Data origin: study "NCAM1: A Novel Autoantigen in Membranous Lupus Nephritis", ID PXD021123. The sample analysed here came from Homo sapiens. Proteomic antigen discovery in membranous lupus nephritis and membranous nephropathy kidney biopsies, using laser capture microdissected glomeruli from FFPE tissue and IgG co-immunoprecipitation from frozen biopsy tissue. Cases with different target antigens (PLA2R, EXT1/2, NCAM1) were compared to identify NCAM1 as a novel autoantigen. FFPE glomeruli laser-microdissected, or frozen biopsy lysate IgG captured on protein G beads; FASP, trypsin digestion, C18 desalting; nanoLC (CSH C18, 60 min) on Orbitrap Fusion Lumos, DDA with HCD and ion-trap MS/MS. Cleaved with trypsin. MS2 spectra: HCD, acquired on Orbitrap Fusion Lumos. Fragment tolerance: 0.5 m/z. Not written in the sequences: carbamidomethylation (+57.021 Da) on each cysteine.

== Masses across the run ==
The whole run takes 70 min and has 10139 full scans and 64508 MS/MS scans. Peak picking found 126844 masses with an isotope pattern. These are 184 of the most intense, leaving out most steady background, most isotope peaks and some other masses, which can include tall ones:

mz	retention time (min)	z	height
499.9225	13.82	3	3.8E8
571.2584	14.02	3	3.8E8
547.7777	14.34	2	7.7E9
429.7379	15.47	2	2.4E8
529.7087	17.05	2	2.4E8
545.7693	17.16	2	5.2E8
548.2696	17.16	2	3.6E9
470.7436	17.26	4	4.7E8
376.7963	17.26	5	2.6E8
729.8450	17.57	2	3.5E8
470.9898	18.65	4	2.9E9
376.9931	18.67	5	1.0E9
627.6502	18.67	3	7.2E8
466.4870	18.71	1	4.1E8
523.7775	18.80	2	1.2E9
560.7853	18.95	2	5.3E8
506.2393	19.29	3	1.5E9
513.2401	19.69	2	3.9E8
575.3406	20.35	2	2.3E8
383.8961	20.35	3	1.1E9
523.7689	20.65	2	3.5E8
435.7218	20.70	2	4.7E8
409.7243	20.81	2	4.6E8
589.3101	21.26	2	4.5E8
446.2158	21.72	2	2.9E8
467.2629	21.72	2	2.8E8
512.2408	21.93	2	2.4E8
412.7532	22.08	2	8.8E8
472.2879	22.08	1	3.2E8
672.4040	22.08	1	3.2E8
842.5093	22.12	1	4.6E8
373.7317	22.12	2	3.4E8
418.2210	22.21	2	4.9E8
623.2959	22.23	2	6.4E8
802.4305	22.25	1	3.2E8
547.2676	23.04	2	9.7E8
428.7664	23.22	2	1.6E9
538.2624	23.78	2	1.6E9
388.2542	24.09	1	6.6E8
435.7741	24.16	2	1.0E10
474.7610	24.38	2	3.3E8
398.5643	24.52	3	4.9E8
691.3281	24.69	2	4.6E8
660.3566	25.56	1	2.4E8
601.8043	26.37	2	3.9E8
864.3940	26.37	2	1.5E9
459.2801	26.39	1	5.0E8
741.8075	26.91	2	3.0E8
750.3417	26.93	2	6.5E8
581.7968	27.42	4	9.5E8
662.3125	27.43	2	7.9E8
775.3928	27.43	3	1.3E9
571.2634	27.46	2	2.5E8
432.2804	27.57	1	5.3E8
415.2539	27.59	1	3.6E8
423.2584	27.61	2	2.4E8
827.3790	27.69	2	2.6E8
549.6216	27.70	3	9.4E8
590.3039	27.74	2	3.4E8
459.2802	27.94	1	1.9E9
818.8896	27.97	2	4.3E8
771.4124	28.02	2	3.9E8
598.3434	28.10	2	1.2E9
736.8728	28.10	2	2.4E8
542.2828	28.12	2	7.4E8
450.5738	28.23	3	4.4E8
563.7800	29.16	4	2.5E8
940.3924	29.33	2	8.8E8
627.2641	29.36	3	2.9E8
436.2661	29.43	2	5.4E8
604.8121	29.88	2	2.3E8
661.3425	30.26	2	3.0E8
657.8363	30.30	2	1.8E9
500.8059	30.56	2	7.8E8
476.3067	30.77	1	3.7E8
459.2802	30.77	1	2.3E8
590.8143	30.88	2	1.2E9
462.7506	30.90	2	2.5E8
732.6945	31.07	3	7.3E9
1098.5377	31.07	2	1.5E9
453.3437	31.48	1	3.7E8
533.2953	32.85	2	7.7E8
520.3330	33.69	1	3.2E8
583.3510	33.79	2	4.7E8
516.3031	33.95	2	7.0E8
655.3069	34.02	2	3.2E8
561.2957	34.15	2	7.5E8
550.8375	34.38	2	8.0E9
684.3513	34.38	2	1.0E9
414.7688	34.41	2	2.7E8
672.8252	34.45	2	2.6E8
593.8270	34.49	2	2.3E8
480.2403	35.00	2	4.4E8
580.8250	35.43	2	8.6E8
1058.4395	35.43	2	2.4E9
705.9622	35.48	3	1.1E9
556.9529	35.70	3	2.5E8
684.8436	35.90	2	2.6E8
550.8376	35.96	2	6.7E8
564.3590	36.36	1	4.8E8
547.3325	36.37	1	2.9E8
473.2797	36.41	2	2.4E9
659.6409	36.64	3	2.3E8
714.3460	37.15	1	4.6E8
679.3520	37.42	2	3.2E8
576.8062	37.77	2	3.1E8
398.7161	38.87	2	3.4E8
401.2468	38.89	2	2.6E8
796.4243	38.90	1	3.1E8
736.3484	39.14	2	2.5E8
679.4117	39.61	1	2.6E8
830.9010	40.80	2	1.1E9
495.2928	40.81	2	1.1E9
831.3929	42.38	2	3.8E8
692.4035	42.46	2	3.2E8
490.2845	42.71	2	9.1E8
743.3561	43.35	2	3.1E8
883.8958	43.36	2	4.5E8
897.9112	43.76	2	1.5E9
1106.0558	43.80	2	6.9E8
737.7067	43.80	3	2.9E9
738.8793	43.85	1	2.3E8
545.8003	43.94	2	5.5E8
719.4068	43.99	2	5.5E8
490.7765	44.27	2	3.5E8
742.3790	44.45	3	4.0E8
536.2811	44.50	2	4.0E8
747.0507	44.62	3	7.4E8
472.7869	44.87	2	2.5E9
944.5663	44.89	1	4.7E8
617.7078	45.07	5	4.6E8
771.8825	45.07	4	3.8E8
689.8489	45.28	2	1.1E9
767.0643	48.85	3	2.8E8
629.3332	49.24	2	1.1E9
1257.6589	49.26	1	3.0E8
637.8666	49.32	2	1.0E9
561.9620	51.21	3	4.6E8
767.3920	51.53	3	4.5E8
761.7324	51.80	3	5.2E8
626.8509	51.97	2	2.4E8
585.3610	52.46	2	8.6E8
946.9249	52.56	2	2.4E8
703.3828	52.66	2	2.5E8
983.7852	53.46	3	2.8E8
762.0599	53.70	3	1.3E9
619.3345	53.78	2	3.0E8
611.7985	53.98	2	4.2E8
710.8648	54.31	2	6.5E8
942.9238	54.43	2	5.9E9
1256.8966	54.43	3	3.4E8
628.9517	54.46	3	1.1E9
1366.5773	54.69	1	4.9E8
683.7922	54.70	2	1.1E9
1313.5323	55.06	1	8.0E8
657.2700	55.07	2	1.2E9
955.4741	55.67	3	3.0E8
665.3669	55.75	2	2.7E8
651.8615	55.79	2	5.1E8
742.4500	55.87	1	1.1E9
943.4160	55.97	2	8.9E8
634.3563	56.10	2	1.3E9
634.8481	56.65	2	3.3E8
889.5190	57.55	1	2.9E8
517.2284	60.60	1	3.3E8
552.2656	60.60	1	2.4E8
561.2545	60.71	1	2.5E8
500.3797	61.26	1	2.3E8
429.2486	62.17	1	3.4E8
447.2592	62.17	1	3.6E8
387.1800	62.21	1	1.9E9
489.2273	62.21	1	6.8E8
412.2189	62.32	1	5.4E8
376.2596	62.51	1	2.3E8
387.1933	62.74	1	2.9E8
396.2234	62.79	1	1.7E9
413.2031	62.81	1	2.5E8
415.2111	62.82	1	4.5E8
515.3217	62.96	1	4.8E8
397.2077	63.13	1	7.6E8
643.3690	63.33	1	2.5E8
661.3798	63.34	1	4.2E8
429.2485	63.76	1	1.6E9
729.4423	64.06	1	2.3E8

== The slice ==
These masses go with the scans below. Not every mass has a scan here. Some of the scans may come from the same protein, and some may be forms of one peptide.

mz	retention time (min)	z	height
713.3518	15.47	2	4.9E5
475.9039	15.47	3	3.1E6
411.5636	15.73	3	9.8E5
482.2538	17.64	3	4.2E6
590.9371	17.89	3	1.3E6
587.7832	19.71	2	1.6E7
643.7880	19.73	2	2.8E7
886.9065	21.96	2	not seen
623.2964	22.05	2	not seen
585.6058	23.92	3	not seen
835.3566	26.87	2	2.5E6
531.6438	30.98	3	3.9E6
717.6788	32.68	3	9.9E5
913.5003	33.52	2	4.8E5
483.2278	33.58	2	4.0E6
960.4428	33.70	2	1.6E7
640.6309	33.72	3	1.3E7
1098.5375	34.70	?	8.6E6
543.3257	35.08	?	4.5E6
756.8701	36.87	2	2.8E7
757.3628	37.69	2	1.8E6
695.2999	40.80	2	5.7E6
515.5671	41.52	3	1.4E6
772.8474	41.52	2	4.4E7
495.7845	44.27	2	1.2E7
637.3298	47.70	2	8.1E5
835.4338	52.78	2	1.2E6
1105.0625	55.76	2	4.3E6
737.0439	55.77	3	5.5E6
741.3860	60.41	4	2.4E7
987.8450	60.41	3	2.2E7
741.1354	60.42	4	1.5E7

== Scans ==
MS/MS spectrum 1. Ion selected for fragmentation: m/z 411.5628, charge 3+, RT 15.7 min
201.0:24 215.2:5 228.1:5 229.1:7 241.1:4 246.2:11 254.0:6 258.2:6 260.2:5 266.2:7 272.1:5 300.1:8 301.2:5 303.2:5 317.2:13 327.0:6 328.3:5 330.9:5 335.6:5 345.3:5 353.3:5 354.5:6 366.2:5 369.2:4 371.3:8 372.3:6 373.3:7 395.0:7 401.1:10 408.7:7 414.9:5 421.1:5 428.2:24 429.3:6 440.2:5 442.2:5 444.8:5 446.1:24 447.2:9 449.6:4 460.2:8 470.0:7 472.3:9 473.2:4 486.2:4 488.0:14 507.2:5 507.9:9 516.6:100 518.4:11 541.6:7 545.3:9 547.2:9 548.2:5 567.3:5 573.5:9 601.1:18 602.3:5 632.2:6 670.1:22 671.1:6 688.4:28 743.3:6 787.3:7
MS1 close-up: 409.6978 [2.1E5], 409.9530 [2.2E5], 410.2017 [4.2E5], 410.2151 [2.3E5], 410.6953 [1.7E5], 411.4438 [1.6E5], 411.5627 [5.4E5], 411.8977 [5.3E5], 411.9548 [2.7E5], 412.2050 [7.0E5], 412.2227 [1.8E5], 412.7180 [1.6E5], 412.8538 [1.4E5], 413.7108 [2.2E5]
Annotated peaks: y2 246.2, y3 317.2, y5 545.3, y9²⁺ 516.6, y10²⁺ 573.5, b2 201.0, b4 472.3, b6 688.4, b7 787.3, y3-NH3 300.1, y4-H2O 428.2, y9-H2O²⁺ 507.9, y4 or y8²⁺ 446.1
Putative IDs:
- SLK[Methyl]EESVEAVK (toss-up)
- SLKE[Methyl]ESVEAVK (long shot)
- SLKEE[Methyl]SVEAVK (long shot)
These differ only in where the modification sits.

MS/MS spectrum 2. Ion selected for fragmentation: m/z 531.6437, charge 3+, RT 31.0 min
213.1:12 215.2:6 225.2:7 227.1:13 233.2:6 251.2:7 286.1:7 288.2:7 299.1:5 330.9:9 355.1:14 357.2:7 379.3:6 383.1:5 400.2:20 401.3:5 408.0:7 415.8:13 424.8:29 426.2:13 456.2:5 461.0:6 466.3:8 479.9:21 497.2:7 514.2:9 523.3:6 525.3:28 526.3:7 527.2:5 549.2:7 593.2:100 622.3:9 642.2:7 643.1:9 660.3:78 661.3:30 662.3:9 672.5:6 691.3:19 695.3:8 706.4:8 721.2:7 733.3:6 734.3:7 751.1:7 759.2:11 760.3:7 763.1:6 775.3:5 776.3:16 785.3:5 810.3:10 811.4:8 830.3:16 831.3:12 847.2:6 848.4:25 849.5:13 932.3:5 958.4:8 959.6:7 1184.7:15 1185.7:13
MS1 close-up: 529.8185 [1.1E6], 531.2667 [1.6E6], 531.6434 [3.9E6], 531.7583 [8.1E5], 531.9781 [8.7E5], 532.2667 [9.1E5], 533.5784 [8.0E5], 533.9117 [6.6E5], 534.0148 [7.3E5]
Annotated peaks: y3 400.2, y5 660.3, y6 759.2, y7 830.3, y7²⁺ 415.8, y8 958.4, y8²⁺ 479.9, y10 1184.7, y10²⁺ 593.2, y12²⁺ 691.3, b2 213.1, y2-NH3 286.1, y3-NH3 383.1, y3 13C 401.3, y5 13C 661.3, y6 13C 760.3, y10 13C 1185.7
Putative IDs:
- VLPVPQ[Deamidated]KAVPYPQR (very likely)

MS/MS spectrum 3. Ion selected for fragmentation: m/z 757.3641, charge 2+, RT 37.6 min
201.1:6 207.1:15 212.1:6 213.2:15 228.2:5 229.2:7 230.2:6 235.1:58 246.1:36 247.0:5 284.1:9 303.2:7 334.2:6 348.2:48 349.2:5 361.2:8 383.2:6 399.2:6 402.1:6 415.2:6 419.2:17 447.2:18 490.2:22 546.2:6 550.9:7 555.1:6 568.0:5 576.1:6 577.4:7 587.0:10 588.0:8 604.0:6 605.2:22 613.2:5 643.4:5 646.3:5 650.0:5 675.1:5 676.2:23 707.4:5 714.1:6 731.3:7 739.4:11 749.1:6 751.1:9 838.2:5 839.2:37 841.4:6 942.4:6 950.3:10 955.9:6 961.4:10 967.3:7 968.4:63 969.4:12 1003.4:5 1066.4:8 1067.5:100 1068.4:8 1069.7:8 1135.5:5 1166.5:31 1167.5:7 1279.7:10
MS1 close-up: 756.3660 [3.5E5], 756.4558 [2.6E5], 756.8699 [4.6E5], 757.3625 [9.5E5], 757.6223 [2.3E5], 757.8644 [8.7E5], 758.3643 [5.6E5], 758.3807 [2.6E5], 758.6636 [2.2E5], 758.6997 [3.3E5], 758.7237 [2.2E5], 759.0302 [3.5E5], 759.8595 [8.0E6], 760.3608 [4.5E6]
Annotated peaks: y2 246.1, y3 361.2, y4 490.2, y5 605.2, y6 676.2, y7 839.2, y8 968.4, y9 1067.5, y10 1166.5, y11 1279.7, b2 235.1, b3 348.2, b4 447.2, b5 546.2, y2-H2O 228.2, y2-NH3 229.2, y8-H2O 950.3, b10-H2O 1135.5, a2 207.1, a4 419.2, y8 13C 969.4, y9 13C 1068.4, y10 13C 1167.5
Putative IDs:
- YALVVEYAN[Deamidated]EDAR (near certain)

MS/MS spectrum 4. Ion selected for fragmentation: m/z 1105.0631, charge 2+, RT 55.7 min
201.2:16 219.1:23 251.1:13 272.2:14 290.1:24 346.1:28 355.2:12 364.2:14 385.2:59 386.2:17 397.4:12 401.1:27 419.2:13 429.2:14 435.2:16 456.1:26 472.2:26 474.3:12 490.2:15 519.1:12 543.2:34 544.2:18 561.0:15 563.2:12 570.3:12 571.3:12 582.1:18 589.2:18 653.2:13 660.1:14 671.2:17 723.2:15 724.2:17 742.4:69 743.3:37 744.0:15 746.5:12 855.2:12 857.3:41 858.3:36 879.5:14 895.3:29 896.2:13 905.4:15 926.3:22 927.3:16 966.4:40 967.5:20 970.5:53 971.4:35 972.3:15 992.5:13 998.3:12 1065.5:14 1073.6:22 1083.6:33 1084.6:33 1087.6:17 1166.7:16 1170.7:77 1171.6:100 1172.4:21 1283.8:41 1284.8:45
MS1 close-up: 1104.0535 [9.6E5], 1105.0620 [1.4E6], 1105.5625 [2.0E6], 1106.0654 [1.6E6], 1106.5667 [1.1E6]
Annotated peaks: y3 385.2, y4 456.1, y5 543.2, y6 671.2, y7 742.4, y8 857.3, y9 970.5, y10 1083.6, y11 1170.7, y12 1283.8, b2 251.1, b3 364.2, b4 435.2, b5 582.1, b6 653.2, b7 724.2, b9 926.3, y10-H2O 1065.5, b3-H2O 346.1, y3 13C 386.2, y7 13C 743.3, b9 13C 927.3, y9 13C 971.4
Putative IDs:
- YSLAM[Oxidation]AASDISLLDAQSAPLR (near certain)

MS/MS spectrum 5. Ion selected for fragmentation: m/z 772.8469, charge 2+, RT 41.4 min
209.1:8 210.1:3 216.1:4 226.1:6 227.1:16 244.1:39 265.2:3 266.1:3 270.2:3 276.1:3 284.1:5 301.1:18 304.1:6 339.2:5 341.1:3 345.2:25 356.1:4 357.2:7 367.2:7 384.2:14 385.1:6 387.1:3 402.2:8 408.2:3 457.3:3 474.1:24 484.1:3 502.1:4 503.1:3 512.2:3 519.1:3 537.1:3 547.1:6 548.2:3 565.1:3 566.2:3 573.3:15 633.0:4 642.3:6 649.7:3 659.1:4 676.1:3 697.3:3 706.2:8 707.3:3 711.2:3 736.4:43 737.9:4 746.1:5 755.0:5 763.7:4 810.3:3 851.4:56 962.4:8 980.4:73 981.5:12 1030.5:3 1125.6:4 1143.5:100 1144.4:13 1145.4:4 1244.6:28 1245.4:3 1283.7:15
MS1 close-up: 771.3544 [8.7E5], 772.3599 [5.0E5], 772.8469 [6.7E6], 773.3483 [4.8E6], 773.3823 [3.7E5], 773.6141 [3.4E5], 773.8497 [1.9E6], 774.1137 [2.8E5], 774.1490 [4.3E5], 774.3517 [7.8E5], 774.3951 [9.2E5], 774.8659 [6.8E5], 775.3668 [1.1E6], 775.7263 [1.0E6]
Annotated peaks: y3 345.2, y4 474.1, y5 573.3, y6 736.4, y7 851.4, y8 980.4, y9 1143.5, y10 1244.6, b2 244.1, b3 301.1, b4 402.2, b5 565.1, y2-H2O 270.2, y8-H2O 962.4, y9-H2O 1125.6, y11-H2O 1283.7, y12-H2O²⁺ 706.2, b2-H2O 226.1, b2-NH3 227.1, b3-NH3 284.1, b4-H2O 384.2, a2 216.1, y8 13C 981.5, y9 13C 1144.4, y10 13C 1245.4
Putative IDs:
- DQGTYEDYVEGLR (near certain)

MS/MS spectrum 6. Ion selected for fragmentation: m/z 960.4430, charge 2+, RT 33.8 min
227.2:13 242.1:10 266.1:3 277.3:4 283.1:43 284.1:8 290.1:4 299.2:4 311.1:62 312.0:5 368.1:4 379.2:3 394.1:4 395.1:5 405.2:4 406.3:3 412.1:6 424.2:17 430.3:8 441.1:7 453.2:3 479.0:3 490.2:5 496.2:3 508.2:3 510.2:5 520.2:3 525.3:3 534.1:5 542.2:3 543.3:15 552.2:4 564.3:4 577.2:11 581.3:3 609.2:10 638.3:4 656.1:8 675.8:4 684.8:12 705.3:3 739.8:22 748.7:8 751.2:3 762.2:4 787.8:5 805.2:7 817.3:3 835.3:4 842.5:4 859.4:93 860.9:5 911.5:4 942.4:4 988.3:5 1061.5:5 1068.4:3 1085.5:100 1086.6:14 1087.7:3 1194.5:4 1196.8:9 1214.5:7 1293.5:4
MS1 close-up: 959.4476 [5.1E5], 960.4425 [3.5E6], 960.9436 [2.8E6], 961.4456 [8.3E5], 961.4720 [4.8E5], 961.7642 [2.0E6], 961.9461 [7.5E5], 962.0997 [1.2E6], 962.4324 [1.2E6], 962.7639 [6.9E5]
Annotated peaks: y2 290.1, y4 520.2, y5 577.2, y6 705.3, y7 762.2, y8 859.4, y8²⁺ 430.3, y9 988.3, y10 1085.5, y10²⁺ 543.3, y11 1214.5, y13²⁺ 684.8, y14²⁺ 748.7, b2 311.1, b3 424.2, b4 552.2, b5 609.2, b7 835.3, b9 1061.5, y10-NH3 1068.4, y12-H2O 1293.5, y14-H2O²⁺ 739.8, b7-H2O 817.3, a2 283.1, a5 581.3, y10 13C 1086.6
Putative IDs:
- FYLQGPEPEPGQGTEDR (near certain)

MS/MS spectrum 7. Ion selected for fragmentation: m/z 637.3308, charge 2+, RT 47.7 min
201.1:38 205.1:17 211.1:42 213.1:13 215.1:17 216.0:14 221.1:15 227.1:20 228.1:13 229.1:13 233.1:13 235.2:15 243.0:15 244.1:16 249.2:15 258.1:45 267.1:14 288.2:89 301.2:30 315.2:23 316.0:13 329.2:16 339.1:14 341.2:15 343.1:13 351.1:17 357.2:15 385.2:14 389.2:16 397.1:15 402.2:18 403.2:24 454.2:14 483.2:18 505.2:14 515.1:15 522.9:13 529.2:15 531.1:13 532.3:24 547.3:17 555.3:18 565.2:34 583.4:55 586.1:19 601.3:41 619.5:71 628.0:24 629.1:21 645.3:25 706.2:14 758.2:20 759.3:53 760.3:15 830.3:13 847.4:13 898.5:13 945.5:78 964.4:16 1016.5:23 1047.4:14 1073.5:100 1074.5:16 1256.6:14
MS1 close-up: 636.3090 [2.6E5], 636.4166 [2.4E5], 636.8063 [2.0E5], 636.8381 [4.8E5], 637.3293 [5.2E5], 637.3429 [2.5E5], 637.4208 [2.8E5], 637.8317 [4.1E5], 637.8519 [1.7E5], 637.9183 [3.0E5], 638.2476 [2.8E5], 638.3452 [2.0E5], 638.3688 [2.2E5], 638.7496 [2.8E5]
Annotated peaks: y2 288.2, y3 403.2, y4 532.3, y5 645.3, y6 759.3, y7 945.5, y8 1016.5, y9 1073.5, b2 201.1, b3 258.1, b4 329.2, b5 515.1, y3-H2O 385.2, a4 301.2, y6 13C 760.3, y9 13C 1074.5
Putative IDs:
- SLGAWNLEN[Deamidated]LR (near certain)

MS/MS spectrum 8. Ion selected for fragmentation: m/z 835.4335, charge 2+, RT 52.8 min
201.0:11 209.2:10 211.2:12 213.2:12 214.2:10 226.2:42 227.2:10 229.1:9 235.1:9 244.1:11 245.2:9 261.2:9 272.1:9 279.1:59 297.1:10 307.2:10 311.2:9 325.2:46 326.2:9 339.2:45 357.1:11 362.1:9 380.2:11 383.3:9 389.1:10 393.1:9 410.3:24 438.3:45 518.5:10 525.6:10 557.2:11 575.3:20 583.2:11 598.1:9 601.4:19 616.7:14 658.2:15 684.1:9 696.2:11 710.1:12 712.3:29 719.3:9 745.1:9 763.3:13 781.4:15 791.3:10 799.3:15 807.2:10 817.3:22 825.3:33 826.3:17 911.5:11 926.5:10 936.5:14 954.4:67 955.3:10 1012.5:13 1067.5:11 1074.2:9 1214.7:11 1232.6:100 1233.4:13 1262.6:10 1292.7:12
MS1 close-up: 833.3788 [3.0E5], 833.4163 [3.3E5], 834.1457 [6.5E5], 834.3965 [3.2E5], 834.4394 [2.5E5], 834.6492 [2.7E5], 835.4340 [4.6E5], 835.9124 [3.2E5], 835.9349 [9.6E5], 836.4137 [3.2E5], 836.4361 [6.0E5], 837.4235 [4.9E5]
Annotated peaks: y2 279.1, y5 658.2, y11 1232.6, b3 325.2, b4 438.3, b10 1012.5, b12 1262.6, b14²⁺ 745.1, y2-H2O 261.2, b3-H2O 307.2, a3 297.1, a4 410.3, y11 13C 1233.4
Putative IDs:
- VPQIPFGSSVHIEPY (near certain)

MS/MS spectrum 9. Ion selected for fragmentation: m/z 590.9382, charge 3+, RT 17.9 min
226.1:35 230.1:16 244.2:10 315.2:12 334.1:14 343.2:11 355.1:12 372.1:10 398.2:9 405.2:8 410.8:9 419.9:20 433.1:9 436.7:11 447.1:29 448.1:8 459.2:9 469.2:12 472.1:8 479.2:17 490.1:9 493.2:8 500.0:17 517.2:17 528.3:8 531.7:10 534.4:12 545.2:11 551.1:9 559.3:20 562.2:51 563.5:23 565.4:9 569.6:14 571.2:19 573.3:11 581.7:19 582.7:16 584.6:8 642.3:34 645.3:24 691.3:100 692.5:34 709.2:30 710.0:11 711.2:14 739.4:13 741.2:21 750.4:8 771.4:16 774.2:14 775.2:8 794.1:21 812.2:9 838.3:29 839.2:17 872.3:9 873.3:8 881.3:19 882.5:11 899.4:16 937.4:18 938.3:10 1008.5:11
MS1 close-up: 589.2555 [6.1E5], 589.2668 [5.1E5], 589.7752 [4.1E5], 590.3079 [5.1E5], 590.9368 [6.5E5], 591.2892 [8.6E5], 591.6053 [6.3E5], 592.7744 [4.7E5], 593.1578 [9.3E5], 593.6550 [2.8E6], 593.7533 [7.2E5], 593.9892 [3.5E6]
Annotated peaks: y4 447.1, y5 562.2, y6 709.2, y7 872.3, y7²⁺ 436.7, y13²⁺ 771.4, b2 230.1, b4 469.2, b6 711.2, b7 812.2, b8 899.4, b9²⁺ 531.7, b12²⁺ 691.3, y3-H2O 372.1, y4 13C 448.1, y6 13C 710.0
Putative IDs:
- DNPK[Methyl]IETSYM[Oxidation]DGTNR (likely)

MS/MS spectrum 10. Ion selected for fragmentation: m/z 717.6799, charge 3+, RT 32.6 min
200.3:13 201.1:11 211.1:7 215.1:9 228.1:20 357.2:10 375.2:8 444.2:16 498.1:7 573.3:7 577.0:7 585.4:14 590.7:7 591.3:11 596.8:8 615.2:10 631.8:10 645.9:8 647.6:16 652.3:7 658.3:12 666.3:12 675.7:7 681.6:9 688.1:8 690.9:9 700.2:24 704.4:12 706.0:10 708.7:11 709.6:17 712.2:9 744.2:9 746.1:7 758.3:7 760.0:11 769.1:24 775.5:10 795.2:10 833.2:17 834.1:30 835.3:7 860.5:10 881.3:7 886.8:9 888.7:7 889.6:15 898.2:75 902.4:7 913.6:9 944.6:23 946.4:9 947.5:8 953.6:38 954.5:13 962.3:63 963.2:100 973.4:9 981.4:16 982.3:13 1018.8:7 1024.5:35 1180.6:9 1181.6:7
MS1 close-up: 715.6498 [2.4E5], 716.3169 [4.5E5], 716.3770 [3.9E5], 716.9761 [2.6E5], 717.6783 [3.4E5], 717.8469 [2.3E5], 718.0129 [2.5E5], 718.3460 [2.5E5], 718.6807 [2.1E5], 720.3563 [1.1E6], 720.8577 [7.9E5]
Annotated peaks: y3 375.2, y6 795.2, y8 981.4, y10 1180.6, y10²⁺ 591.3, y11²⁺ 647.6, y12²⁺ 704.4, y13²⁺ 769.1, y15²⁺ 898.2, y16²⁺ 962.3, b2 228.1, b5 615.2, b6 744.2, b2-NH3 211.1, b10-H2O²⁺ 577.0, a2 200.3, b3 or y3-H2O 357.2, y16-H2O²⁺ or b8-H2O 953.6, y8 13C 982.3, y10 13C 1181.6
Putative IDs:
- NLEEEENLGK[Methyl]GEYQESLR (very likely)

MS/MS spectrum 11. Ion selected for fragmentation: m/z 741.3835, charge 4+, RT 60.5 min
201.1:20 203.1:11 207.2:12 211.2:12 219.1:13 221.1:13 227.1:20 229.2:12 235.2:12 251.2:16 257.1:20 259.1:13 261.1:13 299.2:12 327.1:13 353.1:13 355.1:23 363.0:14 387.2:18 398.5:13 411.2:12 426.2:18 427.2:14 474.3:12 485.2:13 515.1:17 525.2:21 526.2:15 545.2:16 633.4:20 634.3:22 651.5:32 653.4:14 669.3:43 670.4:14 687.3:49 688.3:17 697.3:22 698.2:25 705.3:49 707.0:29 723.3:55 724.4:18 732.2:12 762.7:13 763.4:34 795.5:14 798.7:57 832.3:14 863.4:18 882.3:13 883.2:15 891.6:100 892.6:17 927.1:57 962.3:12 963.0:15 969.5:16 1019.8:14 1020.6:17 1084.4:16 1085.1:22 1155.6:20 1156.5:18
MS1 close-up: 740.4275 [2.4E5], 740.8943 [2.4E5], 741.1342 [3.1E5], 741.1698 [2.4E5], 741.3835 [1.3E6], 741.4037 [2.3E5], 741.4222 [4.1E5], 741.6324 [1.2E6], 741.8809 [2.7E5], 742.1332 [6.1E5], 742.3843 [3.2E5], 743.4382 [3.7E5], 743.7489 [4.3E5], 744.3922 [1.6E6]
Annotated peaks: y4 474.3, y5 545.2, y7 832.3, y8 969.5, y8²⁺ 485.2, y12²⁺ 707.0, y13²⁺ 763.4, y14²⁺ 798.7, y15²⁺ 863.4, y16²⁺ 891.6, y17²⁺ 927.1, y18²⁺ 962.3, y20³⁺ 723.3, b2 227.1, b3 355.1, b4 426.2, b5 525.2, b6 653.4, b8 795.5, y2-NH3 257.1, a3 327.1, y20²⁺ or y9 1084.4, y22²⁺ or y10 1155.6
Putative IDs:
- ILQAVQAAEDAAGQALQ[Deamidated]QADHTWATVVR (toss-up)
- ILQAVQAAEDAAGQALQQ[Deamidated]ADHTWATVVR (toss-up)
These differ only in where the modification sits.

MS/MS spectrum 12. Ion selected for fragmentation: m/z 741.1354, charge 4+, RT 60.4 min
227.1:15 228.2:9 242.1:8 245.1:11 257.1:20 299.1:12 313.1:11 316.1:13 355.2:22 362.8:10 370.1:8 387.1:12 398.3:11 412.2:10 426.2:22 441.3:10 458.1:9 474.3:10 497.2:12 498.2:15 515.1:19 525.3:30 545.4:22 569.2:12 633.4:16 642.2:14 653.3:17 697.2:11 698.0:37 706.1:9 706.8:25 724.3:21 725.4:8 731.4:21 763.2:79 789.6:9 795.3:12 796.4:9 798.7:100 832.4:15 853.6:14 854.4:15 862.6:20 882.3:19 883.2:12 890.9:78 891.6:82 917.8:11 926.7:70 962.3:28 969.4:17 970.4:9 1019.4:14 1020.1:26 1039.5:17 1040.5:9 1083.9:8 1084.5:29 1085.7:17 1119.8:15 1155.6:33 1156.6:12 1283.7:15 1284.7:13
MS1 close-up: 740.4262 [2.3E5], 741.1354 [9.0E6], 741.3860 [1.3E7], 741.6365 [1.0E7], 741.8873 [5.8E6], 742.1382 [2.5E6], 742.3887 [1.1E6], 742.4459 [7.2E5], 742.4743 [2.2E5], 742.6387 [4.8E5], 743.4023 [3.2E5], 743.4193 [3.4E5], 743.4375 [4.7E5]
Annotated peaks: y4 474.3, y5 545.4, y6 731.4, y7 832.4, y8 969.4, y9 1084.5, y10 1155.6, y11 1283.7, y13²⁺ 763.2, y14²⁺ 798.7, y15²⁺ 862.6, y16²⁺ 890.9, y17²⁺ 926.7, y18²⁺ 962.3, y19²⁺ 1019.4, y20²⁺ 1083.9, y21²⁺ 1119.8, b2 227.1, b4 426.2, b5 525.3, b6 653.3, b7 724.3, b10 1039.5, y2-NH3 257.1, b3 or y3-H2O 355.2, a4 or b8²⁺ 398.3, b7 13C 725.4, y8 13C 970.4, b10 13C 1040.5, y9 13C 1085.7, y10 13C 1156.6, y11 13C 1284.7
Putative IDs:
- ILQAVQAAEDAAGQALQQADHTWATVVR (near certain)

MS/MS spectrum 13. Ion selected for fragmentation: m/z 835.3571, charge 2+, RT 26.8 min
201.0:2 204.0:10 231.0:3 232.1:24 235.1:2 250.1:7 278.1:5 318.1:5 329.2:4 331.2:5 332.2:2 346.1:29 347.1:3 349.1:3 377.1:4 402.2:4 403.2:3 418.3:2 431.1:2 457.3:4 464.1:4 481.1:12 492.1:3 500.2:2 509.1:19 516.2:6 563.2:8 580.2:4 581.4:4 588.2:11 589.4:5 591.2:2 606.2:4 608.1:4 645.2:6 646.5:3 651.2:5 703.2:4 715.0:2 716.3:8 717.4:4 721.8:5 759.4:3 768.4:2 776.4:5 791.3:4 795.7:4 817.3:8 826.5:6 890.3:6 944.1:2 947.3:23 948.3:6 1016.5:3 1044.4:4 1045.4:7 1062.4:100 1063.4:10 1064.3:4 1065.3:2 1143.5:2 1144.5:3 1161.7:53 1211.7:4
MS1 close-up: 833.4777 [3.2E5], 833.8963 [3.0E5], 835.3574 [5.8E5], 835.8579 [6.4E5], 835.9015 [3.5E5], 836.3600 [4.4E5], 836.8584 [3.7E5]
Annotated peaks: y3 331.2, y4 402.2, y5 516.2, y6 645.2, y7 776.4, y8 890.3, y9 947.3, y10 1062.4, y11 1161.7, b3 346.1, b4 509.1, b5 608.1, y7-NH3 759.4, y10-H2O 1044.4, y10-NH3 1045.4, y11-H2O 1143.5, y11-NH3 1144.5, b4-NH3 492.1, b5-NH3 591.2, a2 204.0, a3 318.1, a4 481.1, a5 580.2, y2 or b2 232.1, y9 13C 948.3, y10 13C 1063.4
Putative IDs:
- CANYVN[Deamidated]GNMENAVGR (very likely)

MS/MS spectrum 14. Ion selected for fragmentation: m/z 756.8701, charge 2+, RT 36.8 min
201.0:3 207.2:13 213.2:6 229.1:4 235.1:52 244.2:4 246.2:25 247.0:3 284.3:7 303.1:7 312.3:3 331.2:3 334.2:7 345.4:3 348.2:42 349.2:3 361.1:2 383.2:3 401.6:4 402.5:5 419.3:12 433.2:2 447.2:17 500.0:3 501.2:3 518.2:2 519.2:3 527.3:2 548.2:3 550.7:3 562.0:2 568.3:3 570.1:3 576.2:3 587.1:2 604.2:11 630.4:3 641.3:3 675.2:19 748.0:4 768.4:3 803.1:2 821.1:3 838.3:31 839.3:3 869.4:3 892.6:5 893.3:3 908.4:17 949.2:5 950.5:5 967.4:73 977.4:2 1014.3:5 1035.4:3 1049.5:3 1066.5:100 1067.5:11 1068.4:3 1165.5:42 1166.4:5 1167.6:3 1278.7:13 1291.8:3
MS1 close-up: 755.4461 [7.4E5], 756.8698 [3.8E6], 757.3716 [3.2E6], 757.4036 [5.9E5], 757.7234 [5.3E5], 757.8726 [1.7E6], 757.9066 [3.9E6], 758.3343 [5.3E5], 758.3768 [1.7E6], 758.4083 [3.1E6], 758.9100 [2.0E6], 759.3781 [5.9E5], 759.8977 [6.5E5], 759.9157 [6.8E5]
Compared with scan 3, this peptide measures about 0.99 Da lighter. The peaks in common include that scan's b2, b3, b4, y2 and y3.
Annotated peaks: y2 246.2, y3 361.1, y5 604.2, y7 838.3, y8 967.4, y9 1066.5, y10 1165.5, y11 1278.7, b2 235.1, b3 348.2, b4 447.2, y2-NH3 229.1, y5-NH3 587.1, y8-NH3 950.5, y9-NH3 1049.5, a2 207.2, a4 419.3, a5 518.2, p-H2O²⁺ 748.0, y7 13C 839.3, y9 13C 1067.5, y10 13C 1166.4
Putative IDs:
- YALVVEYANEDAR (near certain)

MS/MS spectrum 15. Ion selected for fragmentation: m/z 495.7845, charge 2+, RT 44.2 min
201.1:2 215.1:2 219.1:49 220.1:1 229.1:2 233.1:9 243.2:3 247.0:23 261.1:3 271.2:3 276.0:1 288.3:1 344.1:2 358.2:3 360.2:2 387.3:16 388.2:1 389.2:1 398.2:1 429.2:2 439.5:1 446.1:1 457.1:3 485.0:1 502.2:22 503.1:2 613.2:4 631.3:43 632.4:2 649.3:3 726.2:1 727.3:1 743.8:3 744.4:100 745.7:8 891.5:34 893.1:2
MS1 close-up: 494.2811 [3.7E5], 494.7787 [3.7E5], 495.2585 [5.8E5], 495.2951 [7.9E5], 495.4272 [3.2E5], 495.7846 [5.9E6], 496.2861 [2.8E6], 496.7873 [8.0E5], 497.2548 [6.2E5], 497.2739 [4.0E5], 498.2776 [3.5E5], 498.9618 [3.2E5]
Annotated peaks: y3 387.3, y4 502.2, y5 631.3, y6 744.4, y7 891.5, b2 247.0, b3 360.2, y2-NH3 271.2, y5-H2O 613.2, a2 219.1, y3 13C 388.2, y4 13C 503.1, y5 13C 632.4
Putative IDs:
- VFLEN[Deamidated]VIR (very likely)

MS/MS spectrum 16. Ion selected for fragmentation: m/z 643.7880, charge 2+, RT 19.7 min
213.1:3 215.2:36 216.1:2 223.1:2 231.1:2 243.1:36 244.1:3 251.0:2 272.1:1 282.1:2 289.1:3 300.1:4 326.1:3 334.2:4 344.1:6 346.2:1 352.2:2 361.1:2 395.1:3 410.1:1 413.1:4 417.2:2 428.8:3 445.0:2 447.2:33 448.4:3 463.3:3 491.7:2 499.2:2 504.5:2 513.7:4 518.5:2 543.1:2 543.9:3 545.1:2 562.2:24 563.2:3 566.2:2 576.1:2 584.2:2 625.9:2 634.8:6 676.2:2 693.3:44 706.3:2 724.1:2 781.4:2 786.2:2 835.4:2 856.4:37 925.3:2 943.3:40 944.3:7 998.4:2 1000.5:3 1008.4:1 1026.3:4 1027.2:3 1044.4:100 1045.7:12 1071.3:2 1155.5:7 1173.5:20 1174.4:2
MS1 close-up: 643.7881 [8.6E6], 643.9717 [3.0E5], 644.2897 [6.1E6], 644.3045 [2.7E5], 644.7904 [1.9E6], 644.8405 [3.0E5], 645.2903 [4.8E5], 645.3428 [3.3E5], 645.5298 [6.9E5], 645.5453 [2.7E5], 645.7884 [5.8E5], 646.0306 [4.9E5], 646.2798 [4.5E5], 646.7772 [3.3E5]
Annotated peaks: y2 289.1, y4 447.2, y5 562.2, y6 693.3, y7 856.4, y7²⁺ 428.8, y8 943.3, y9 1044.4, y10 1173.5, b2 243.1, b3 344.1, b9 998.4, y9-H2O²⁺ 513.7, y10-H2O 1155.5, b3-H2O 326.1, b4-H2O 413.1, a2 215.2, p-H2O²⁺ 634.8, y5 13C 563.2, y8 13C 944.3, y10 13C 1174.4
Putative IDs:
- IETSYMDGTNR (near certain)

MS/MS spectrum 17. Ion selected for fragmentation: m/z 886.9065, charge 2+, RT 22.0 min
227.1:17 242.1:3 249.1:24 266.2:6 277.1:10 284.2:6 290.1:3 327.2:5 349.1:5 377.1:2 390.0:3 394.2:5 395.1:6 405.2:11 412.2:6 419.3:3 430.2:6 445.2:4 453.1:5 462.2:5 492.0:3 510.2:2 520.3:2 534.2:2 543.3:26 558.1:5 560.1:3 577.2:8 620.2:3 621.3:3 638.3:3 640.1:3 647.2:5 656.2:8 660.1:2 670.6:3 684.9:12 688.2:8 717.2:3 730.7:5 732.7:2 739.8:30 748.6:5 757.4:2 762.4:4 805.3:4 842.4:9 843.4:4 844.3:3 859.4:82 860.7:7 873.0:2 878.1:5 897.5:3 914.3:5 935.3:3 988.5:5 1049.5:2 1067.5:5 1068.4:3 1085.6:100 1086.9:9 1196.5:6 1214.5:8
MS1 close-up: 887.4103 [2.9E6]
Relative to scan 6, the neutral mass is about 147.07 Da lighter. The peaks in common include scan 6's y7, y8, y8²⁺, y9, y10, y10²⁺, y11 and y13²⁺. Shifted by that mass: that scan's b3 to 277.1 (b2 here), b4 to 405.2 (b3 here), b5 to 462.2 (b4 here).
Annotated peaks: y2 290.1, y4 520.3, y5 577.2, y7 762.4, y8 859.4, y8²⁺ 430.2, y9 988.5, y10 1085.6, y10²⁺ 543.3, y11 1214.5, y12²⁺ 656.2, y13²⁺ 684.9, b2 277.1, b3 405.2, b4 462.2, y5-NH3 560.1, y8-NH3 842.4, y14-H2O²⁺ 739.8, b4-NH3 445.2, a2 249.1, a7 757.4, b6 or y6-NH3 688.2, y8-NH3 13C 843.4
Putative IDs:
- YLQGPEPEPGQGTEDR (near certain)

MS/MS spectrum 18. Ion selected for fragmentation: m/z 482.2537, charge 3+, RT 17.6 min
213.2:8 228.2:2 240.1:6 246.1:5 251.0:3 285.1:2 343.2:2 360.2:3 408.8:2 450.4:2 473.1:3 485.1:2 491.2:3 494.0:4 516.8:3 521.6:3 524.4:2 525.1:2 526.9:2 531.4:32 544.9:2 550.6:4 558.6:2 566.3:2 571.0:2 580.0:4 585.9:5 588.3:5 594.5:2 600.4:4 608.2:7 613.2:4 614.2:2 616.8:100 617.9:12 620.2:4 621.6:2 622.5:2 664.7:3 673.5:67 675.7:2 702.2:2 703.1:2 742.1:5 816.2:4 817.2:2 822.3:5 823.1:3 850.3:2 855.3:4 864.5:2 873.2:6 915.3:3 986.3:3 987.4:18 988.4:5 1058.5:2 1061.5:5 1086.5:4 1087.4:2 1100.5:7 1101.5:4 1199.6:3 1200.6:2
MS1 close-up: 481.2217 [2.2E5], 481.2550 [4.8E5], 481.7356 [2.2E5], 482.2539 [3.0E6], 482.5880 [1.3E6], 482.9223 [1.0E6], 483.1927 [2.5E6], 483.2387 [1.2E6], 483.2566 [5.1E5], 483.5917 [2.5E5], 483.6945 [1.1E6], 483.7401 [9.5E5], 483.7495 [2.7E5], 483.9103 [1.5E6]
Annotated peaks: none made
Putative IDs: not identified

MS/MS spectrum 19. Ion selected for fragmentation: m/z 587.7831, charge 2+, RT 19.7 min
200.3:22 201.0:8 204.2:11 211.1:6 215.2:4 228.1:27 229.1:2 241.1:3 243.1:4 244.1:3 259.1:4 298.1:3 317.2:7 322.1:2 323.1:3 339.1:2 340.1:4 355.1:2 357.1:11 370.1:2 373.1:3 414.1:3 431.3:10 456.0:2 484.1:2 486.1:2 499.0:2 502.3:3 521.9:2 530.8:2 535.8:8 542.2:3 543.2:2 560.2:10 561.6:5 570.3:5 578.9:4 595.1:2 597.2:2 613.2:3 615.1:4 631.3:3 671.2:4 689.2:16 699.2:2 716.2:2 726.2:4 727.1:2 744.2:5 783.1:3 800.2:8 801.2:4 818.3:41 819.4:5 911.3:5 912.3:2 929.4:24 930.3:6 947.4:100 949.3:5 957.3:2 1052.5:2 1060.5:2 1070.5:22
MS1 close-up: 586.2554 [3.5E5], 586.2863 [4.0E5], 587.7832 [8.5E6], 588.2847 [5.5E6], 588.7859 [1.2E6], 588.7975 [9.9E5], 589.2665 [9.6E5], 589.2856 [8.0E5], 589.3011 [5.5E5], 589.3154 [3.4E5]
Against scan 10, this peptide measures about 976.47 Da lighter. Recurring here: that scan's b2, b5 and b6. Moved by the same mass: scan 10's y10 to 204.2 (y2 here).
Annotated peaks: y2 204.2, y3 317.2, y4 431.3, y5 560.2, y6 689.2, y7 818.3, y8 947.4, y9 1060.5, y9²⁺ 530.8, b2 228.1, b3 357.1, b4 486.1, b5 615.1, b6 744.2, y4-NH3 414.1, y5-H2O 542.2, y7-H2O 800.2, y8-H2O 929.4, b2-NH3 211.1, b3-H2O 339.1, b3-NH3 340.1, b5-H2O 597.2, b6-H2O 726.2, b6-H2O 13C 727.1, y7-H2O 13C 801.2, y7 13C 819.4
Putative IDs:
- NLEEEENLGK (near certain)

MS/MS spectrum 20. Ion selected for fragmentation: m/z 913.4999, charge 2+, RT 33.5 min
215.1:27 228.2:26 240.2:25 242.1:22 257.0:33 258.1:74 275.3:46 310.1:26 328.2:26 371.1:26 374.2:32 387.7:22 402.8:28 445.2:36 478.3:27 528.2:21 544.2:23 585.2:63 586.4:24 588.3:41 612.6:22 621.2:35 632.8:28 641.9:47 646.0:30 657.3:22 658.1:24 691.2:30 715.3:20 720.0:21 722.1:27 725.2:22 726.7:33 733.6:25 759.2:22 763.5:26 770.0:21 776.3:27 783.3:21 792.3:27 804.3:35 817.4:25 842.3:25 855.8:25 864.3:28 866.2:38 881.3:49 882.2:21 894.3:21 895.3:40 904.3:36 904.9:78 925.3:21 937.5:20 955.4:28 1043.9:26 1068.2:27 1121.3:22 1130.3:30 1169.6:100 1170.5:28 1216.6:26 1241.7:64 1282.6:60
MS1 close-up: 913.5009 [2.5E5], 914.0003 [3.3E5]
Annotated peaks: y2 275.3, y3 374.2, y4 445.2, y6 657.3, y11 1241.7, b2 215.1, b3 328.2, b5 585.2, b10 1169.6, b11 1282.6, b11²⁺ 641.9, y2-NH3 258.1, b3-H2O 310.1, p-H2O²⁺ 904.9, b5 13C 586.4, b10 13C 1170.5
Putative IDs:
- DVLQEPK[Methyl]TEDIVAVQK (toss-up)
- DVLQEPKTE[Methyl]DIVAVQK (long shot)
- DVLQEPKTED[Methyl]IVAVQK (long shot)
These differ only in where the modification sits.

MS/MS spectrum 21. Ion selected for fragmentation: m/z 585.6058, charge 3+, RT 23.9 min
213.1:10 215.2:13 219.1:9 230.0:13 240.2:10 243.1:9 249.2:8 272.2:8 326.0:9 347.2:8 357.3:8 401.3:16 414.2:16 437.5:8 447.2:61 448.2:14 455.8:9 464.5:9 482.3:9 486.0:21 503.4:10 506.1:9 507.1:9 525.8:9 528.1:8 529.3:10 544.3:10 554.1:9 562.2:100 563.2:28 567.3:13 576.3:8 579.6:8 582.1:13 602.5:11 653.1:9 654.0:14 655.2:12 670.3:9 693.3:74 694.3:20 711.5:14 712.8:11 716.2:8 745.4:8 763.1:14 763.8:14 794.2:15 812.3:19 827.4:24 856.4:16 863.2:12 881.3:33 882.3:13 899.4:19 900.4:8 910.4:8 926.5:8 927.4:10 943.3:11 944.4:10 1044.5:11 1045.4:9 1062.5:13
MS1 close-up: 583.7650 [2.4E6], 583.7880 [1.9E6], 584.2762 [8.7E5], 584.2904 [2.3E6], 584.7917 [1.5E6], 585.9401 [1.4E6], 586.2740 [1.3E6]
Against scan 16, the neutral mass is about 468.23 Da heavier. Shared peaks include that scan's y4, y5, y6, y7 and y8. Moved by the same mass: that scan's b3 to 812.3 (b7 here).
Annotated peaks: y4 447.2, y5 562.2, y6 693.3, y7 856.4, y8 943.3, y13²⁺ 763.8, b2 230.0, b7 812.3, b8 899.4, b9 1062.5, b8-H2O 881.3, y6²⁺ or b6-H2O²⁺ 347.2, y9 or b9-H2O 1044.5, p-H2O³⁺ 579.6, y4 13C 448.2, y5 13C 563.2, b8-H2O 13C 882.3, b8 13C 900.4
Putative IDs:
- DNPK[Methyl]IETSYMDGTNR (likely)
- DNPKIE[Methyl]TSYMDGTNR (long shot)
These differ only in where the modification sits.

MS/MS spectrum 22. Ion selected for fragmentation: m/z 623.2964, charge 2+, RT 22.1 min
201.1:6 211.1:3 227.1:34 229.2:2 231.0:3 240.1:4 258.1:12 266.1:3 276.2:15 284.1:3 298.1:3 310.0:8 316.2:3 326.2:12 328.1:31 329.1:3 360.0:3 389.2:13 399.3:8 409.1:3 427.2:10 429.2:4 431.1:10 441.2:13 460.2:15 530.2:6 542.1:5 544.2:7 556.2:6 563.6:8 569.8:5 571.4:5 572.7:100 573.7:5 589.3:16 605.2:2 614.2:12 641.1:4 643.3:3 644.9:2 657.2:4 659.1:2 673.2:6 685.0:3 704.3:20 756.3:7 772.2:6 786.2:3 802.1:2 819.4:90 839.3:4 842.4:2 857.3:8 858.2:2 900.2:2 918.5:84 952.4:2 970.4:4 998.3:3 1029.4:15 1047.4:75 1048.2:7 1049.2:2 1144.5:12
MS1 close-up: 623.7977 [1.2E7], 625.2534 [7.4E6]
Annotated peaks: y2 276.2, y3 389.2, y4 460.2, y5 589.3, y6 704.3, y7 819.4, y8 918.5, y9 1047.4, y10 1144.5, y10²⁺ 572.7, b3 328.1, b4 427.2, b5 542.1, b6 657.2, b7 786.2, b8 857.3, b9 970.4, y2-H2O 258.1, y9-H2O 1029.4, y10-H2O²⁺ 563.6, b3-H2O 310.0, b4-H2O 409.1, b8-H2O 839.3, b9-H2O 952.4, p-H2O²⁺ 614.2, b8 13C 858.2, y9 13C 1048.2
Putative IDs:
- TPEVDDEALEK (near certain)

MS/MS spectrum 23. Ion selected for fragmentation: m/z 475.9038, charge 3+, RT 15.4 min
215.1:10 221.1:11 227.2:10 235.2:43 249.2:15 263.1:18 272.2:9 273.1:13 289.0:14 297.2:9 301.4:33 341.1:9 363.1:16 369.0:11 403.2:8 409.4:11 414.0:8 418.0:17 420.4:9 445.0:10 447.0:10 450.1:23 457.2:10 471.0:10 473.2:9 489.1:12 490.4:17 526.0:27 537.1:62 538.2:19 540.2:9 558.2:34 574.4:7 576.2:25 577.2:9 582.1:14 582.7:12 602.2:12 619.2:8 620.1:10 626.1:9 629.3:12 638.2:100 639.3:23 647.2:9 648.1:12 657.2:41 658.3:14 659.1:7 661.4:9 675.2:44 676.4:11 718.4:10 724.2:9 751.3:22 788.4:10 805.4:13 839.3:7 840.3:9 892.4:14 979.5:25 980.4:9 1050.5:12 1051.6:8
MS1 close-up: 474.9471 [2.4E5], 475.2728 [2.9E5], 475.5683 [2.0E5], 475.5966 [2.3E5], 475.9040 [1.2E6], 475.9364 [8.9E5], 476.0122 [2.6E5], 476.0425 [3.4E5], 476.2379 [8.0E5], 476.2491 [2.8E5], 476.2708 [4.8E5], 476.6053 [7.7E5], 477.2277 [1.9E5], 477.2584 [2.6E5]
Annotated peaks: y3 363.1, y4 450.1, y5 537.1, y6 638.2, y7 751.3, b4 489.1, b5 576.2, b6 675.2, b7 788.4, b5-H2O 558.2, b6-H2O 657.2, a2 273.1, y5 13C 538.2, b5 13C 577.2, y6 13C 639.3, b6-H2O 13C 658.3, b6 13C 676.4
Putative IDs:
- HYSTSVITSSSTR (near certain)

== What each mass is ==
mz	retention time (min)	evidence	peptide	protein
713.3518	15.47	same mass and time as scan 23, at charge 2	HYSTSVITSSSTR	NID1
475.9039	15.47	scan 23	HYSTSVITSSSTR	NID1
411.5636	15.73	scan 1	SLK[Methyl]EESVEAVK (site uncertain)	NES
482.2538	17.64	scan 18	no label	-
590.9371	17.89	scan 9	DNPK[Methyl]IETSYM[Oxidation]DGTNR (uncertain)	NID1, if the peptide is right
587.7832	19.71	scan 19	NLEEEENLGK	NES
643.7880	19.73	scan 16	IETSYMDGTNR	NID1
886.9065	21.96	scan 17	YLQGPEPEPGQGTEDR	LAMA5
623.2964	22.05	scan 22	TPEVDDEALEK	LGB of Bos taurus, a contaminant
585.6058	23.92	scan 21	DNPK[Methyl]IETSYMDGTNR (site uncertain)	NID1
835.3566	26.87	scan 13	CANYVN[Deamidated]GNMENAVGR	MME
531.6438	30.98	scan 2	VLPVPQ[Deamidated]KAVPYPQR	CSN2 of Bos taurus, a contaminant
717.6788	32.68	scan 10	NLEEEENLGK[Methyl]GEYQESLR	NES
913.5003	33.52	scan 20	DVLQEPK[Methyl]TEDIVAVQK (site uncertain)	MME
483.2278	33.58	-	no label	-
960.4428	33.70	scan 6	FYLQGPEPEPGQGTEDR	LAMA5
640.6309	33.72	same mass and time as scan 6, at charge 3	FYLQGPEPEPGQGTEDR	LAMA5
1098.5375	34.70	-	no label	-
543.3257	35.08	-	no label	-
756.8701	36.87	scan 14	YALVVEYANEDAR	LAMA5
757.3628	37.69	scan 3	YALVVEYAN[Deamidated]EDAR	LAMA5
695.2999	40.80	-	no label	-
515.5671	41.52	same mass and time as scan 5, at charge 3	DQGTYEDYVEGLR	MYL6
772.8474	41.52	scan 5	DQGTYEDYVEGLR	MYL6
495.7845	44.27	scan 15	VFLEN[Deamidated]VIR	H4C1
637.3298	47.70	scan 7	SLGAWNLEN[Deamidated]LR	NES
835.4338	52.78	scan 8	VPQIPFGSSVHIEPY	NID1
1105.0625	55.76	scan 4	YSLAM[Oxidation]AASDISLLDAQSAPLR	LGB of Bos taurus, a contaminant
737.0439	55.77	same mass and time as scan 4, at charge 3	YSLAM[Oxidation]AASDISLLDAQSAPLR	LGB of Bos taurus, a contaminant
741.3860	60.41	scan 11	ILQAVQAAEDAAGQALQ[Deamidated]QADHTWATVVR (site uncertain)	LAMA5
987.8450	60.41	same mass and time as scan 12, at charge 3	ILQAVQAAEDAAGQALQQADHTWATVVR	LAMA5
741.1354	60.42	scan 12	ILQAVQAAEDAAGQALQQADHTWATVVR	LAMA5

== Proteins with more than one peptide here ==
- Scans 1, 7, 10 and 19: 4 peptides of Nestin (NES, P48681). These scans cover residues 809-819, 894-904 and 916-933 of its 1621 residues.
- Scans 3, 6, 11, 12, 14 and 17: 4 peptides of Laminin subunit alpha-5 (LAMA5, O15230). These scans cover residues 1109-1121, 2528-2555 and 2764-2780 of its 3695 residues.
- Scans 4 and 22: 2 peptides of Beta-lactoglobulin (LGB, P02754, Bos taurus), a common contaminant. These scans cover residues 36-56 and 141-151 of its 178 residues.
- Scans 8, 16, 21 and 23: 4 peptides of Nidogen-1 (NID1, P14543). These scans cover residues 556-570, 575-587 and 1086-1100 of its 1247 residues. Scan 9 may belong here too.
- Scans 13 and 20: 2 peptides of Neprilysin (MME, P08473). These scans cover residues 120-135 and 411-425 of its 750 residues.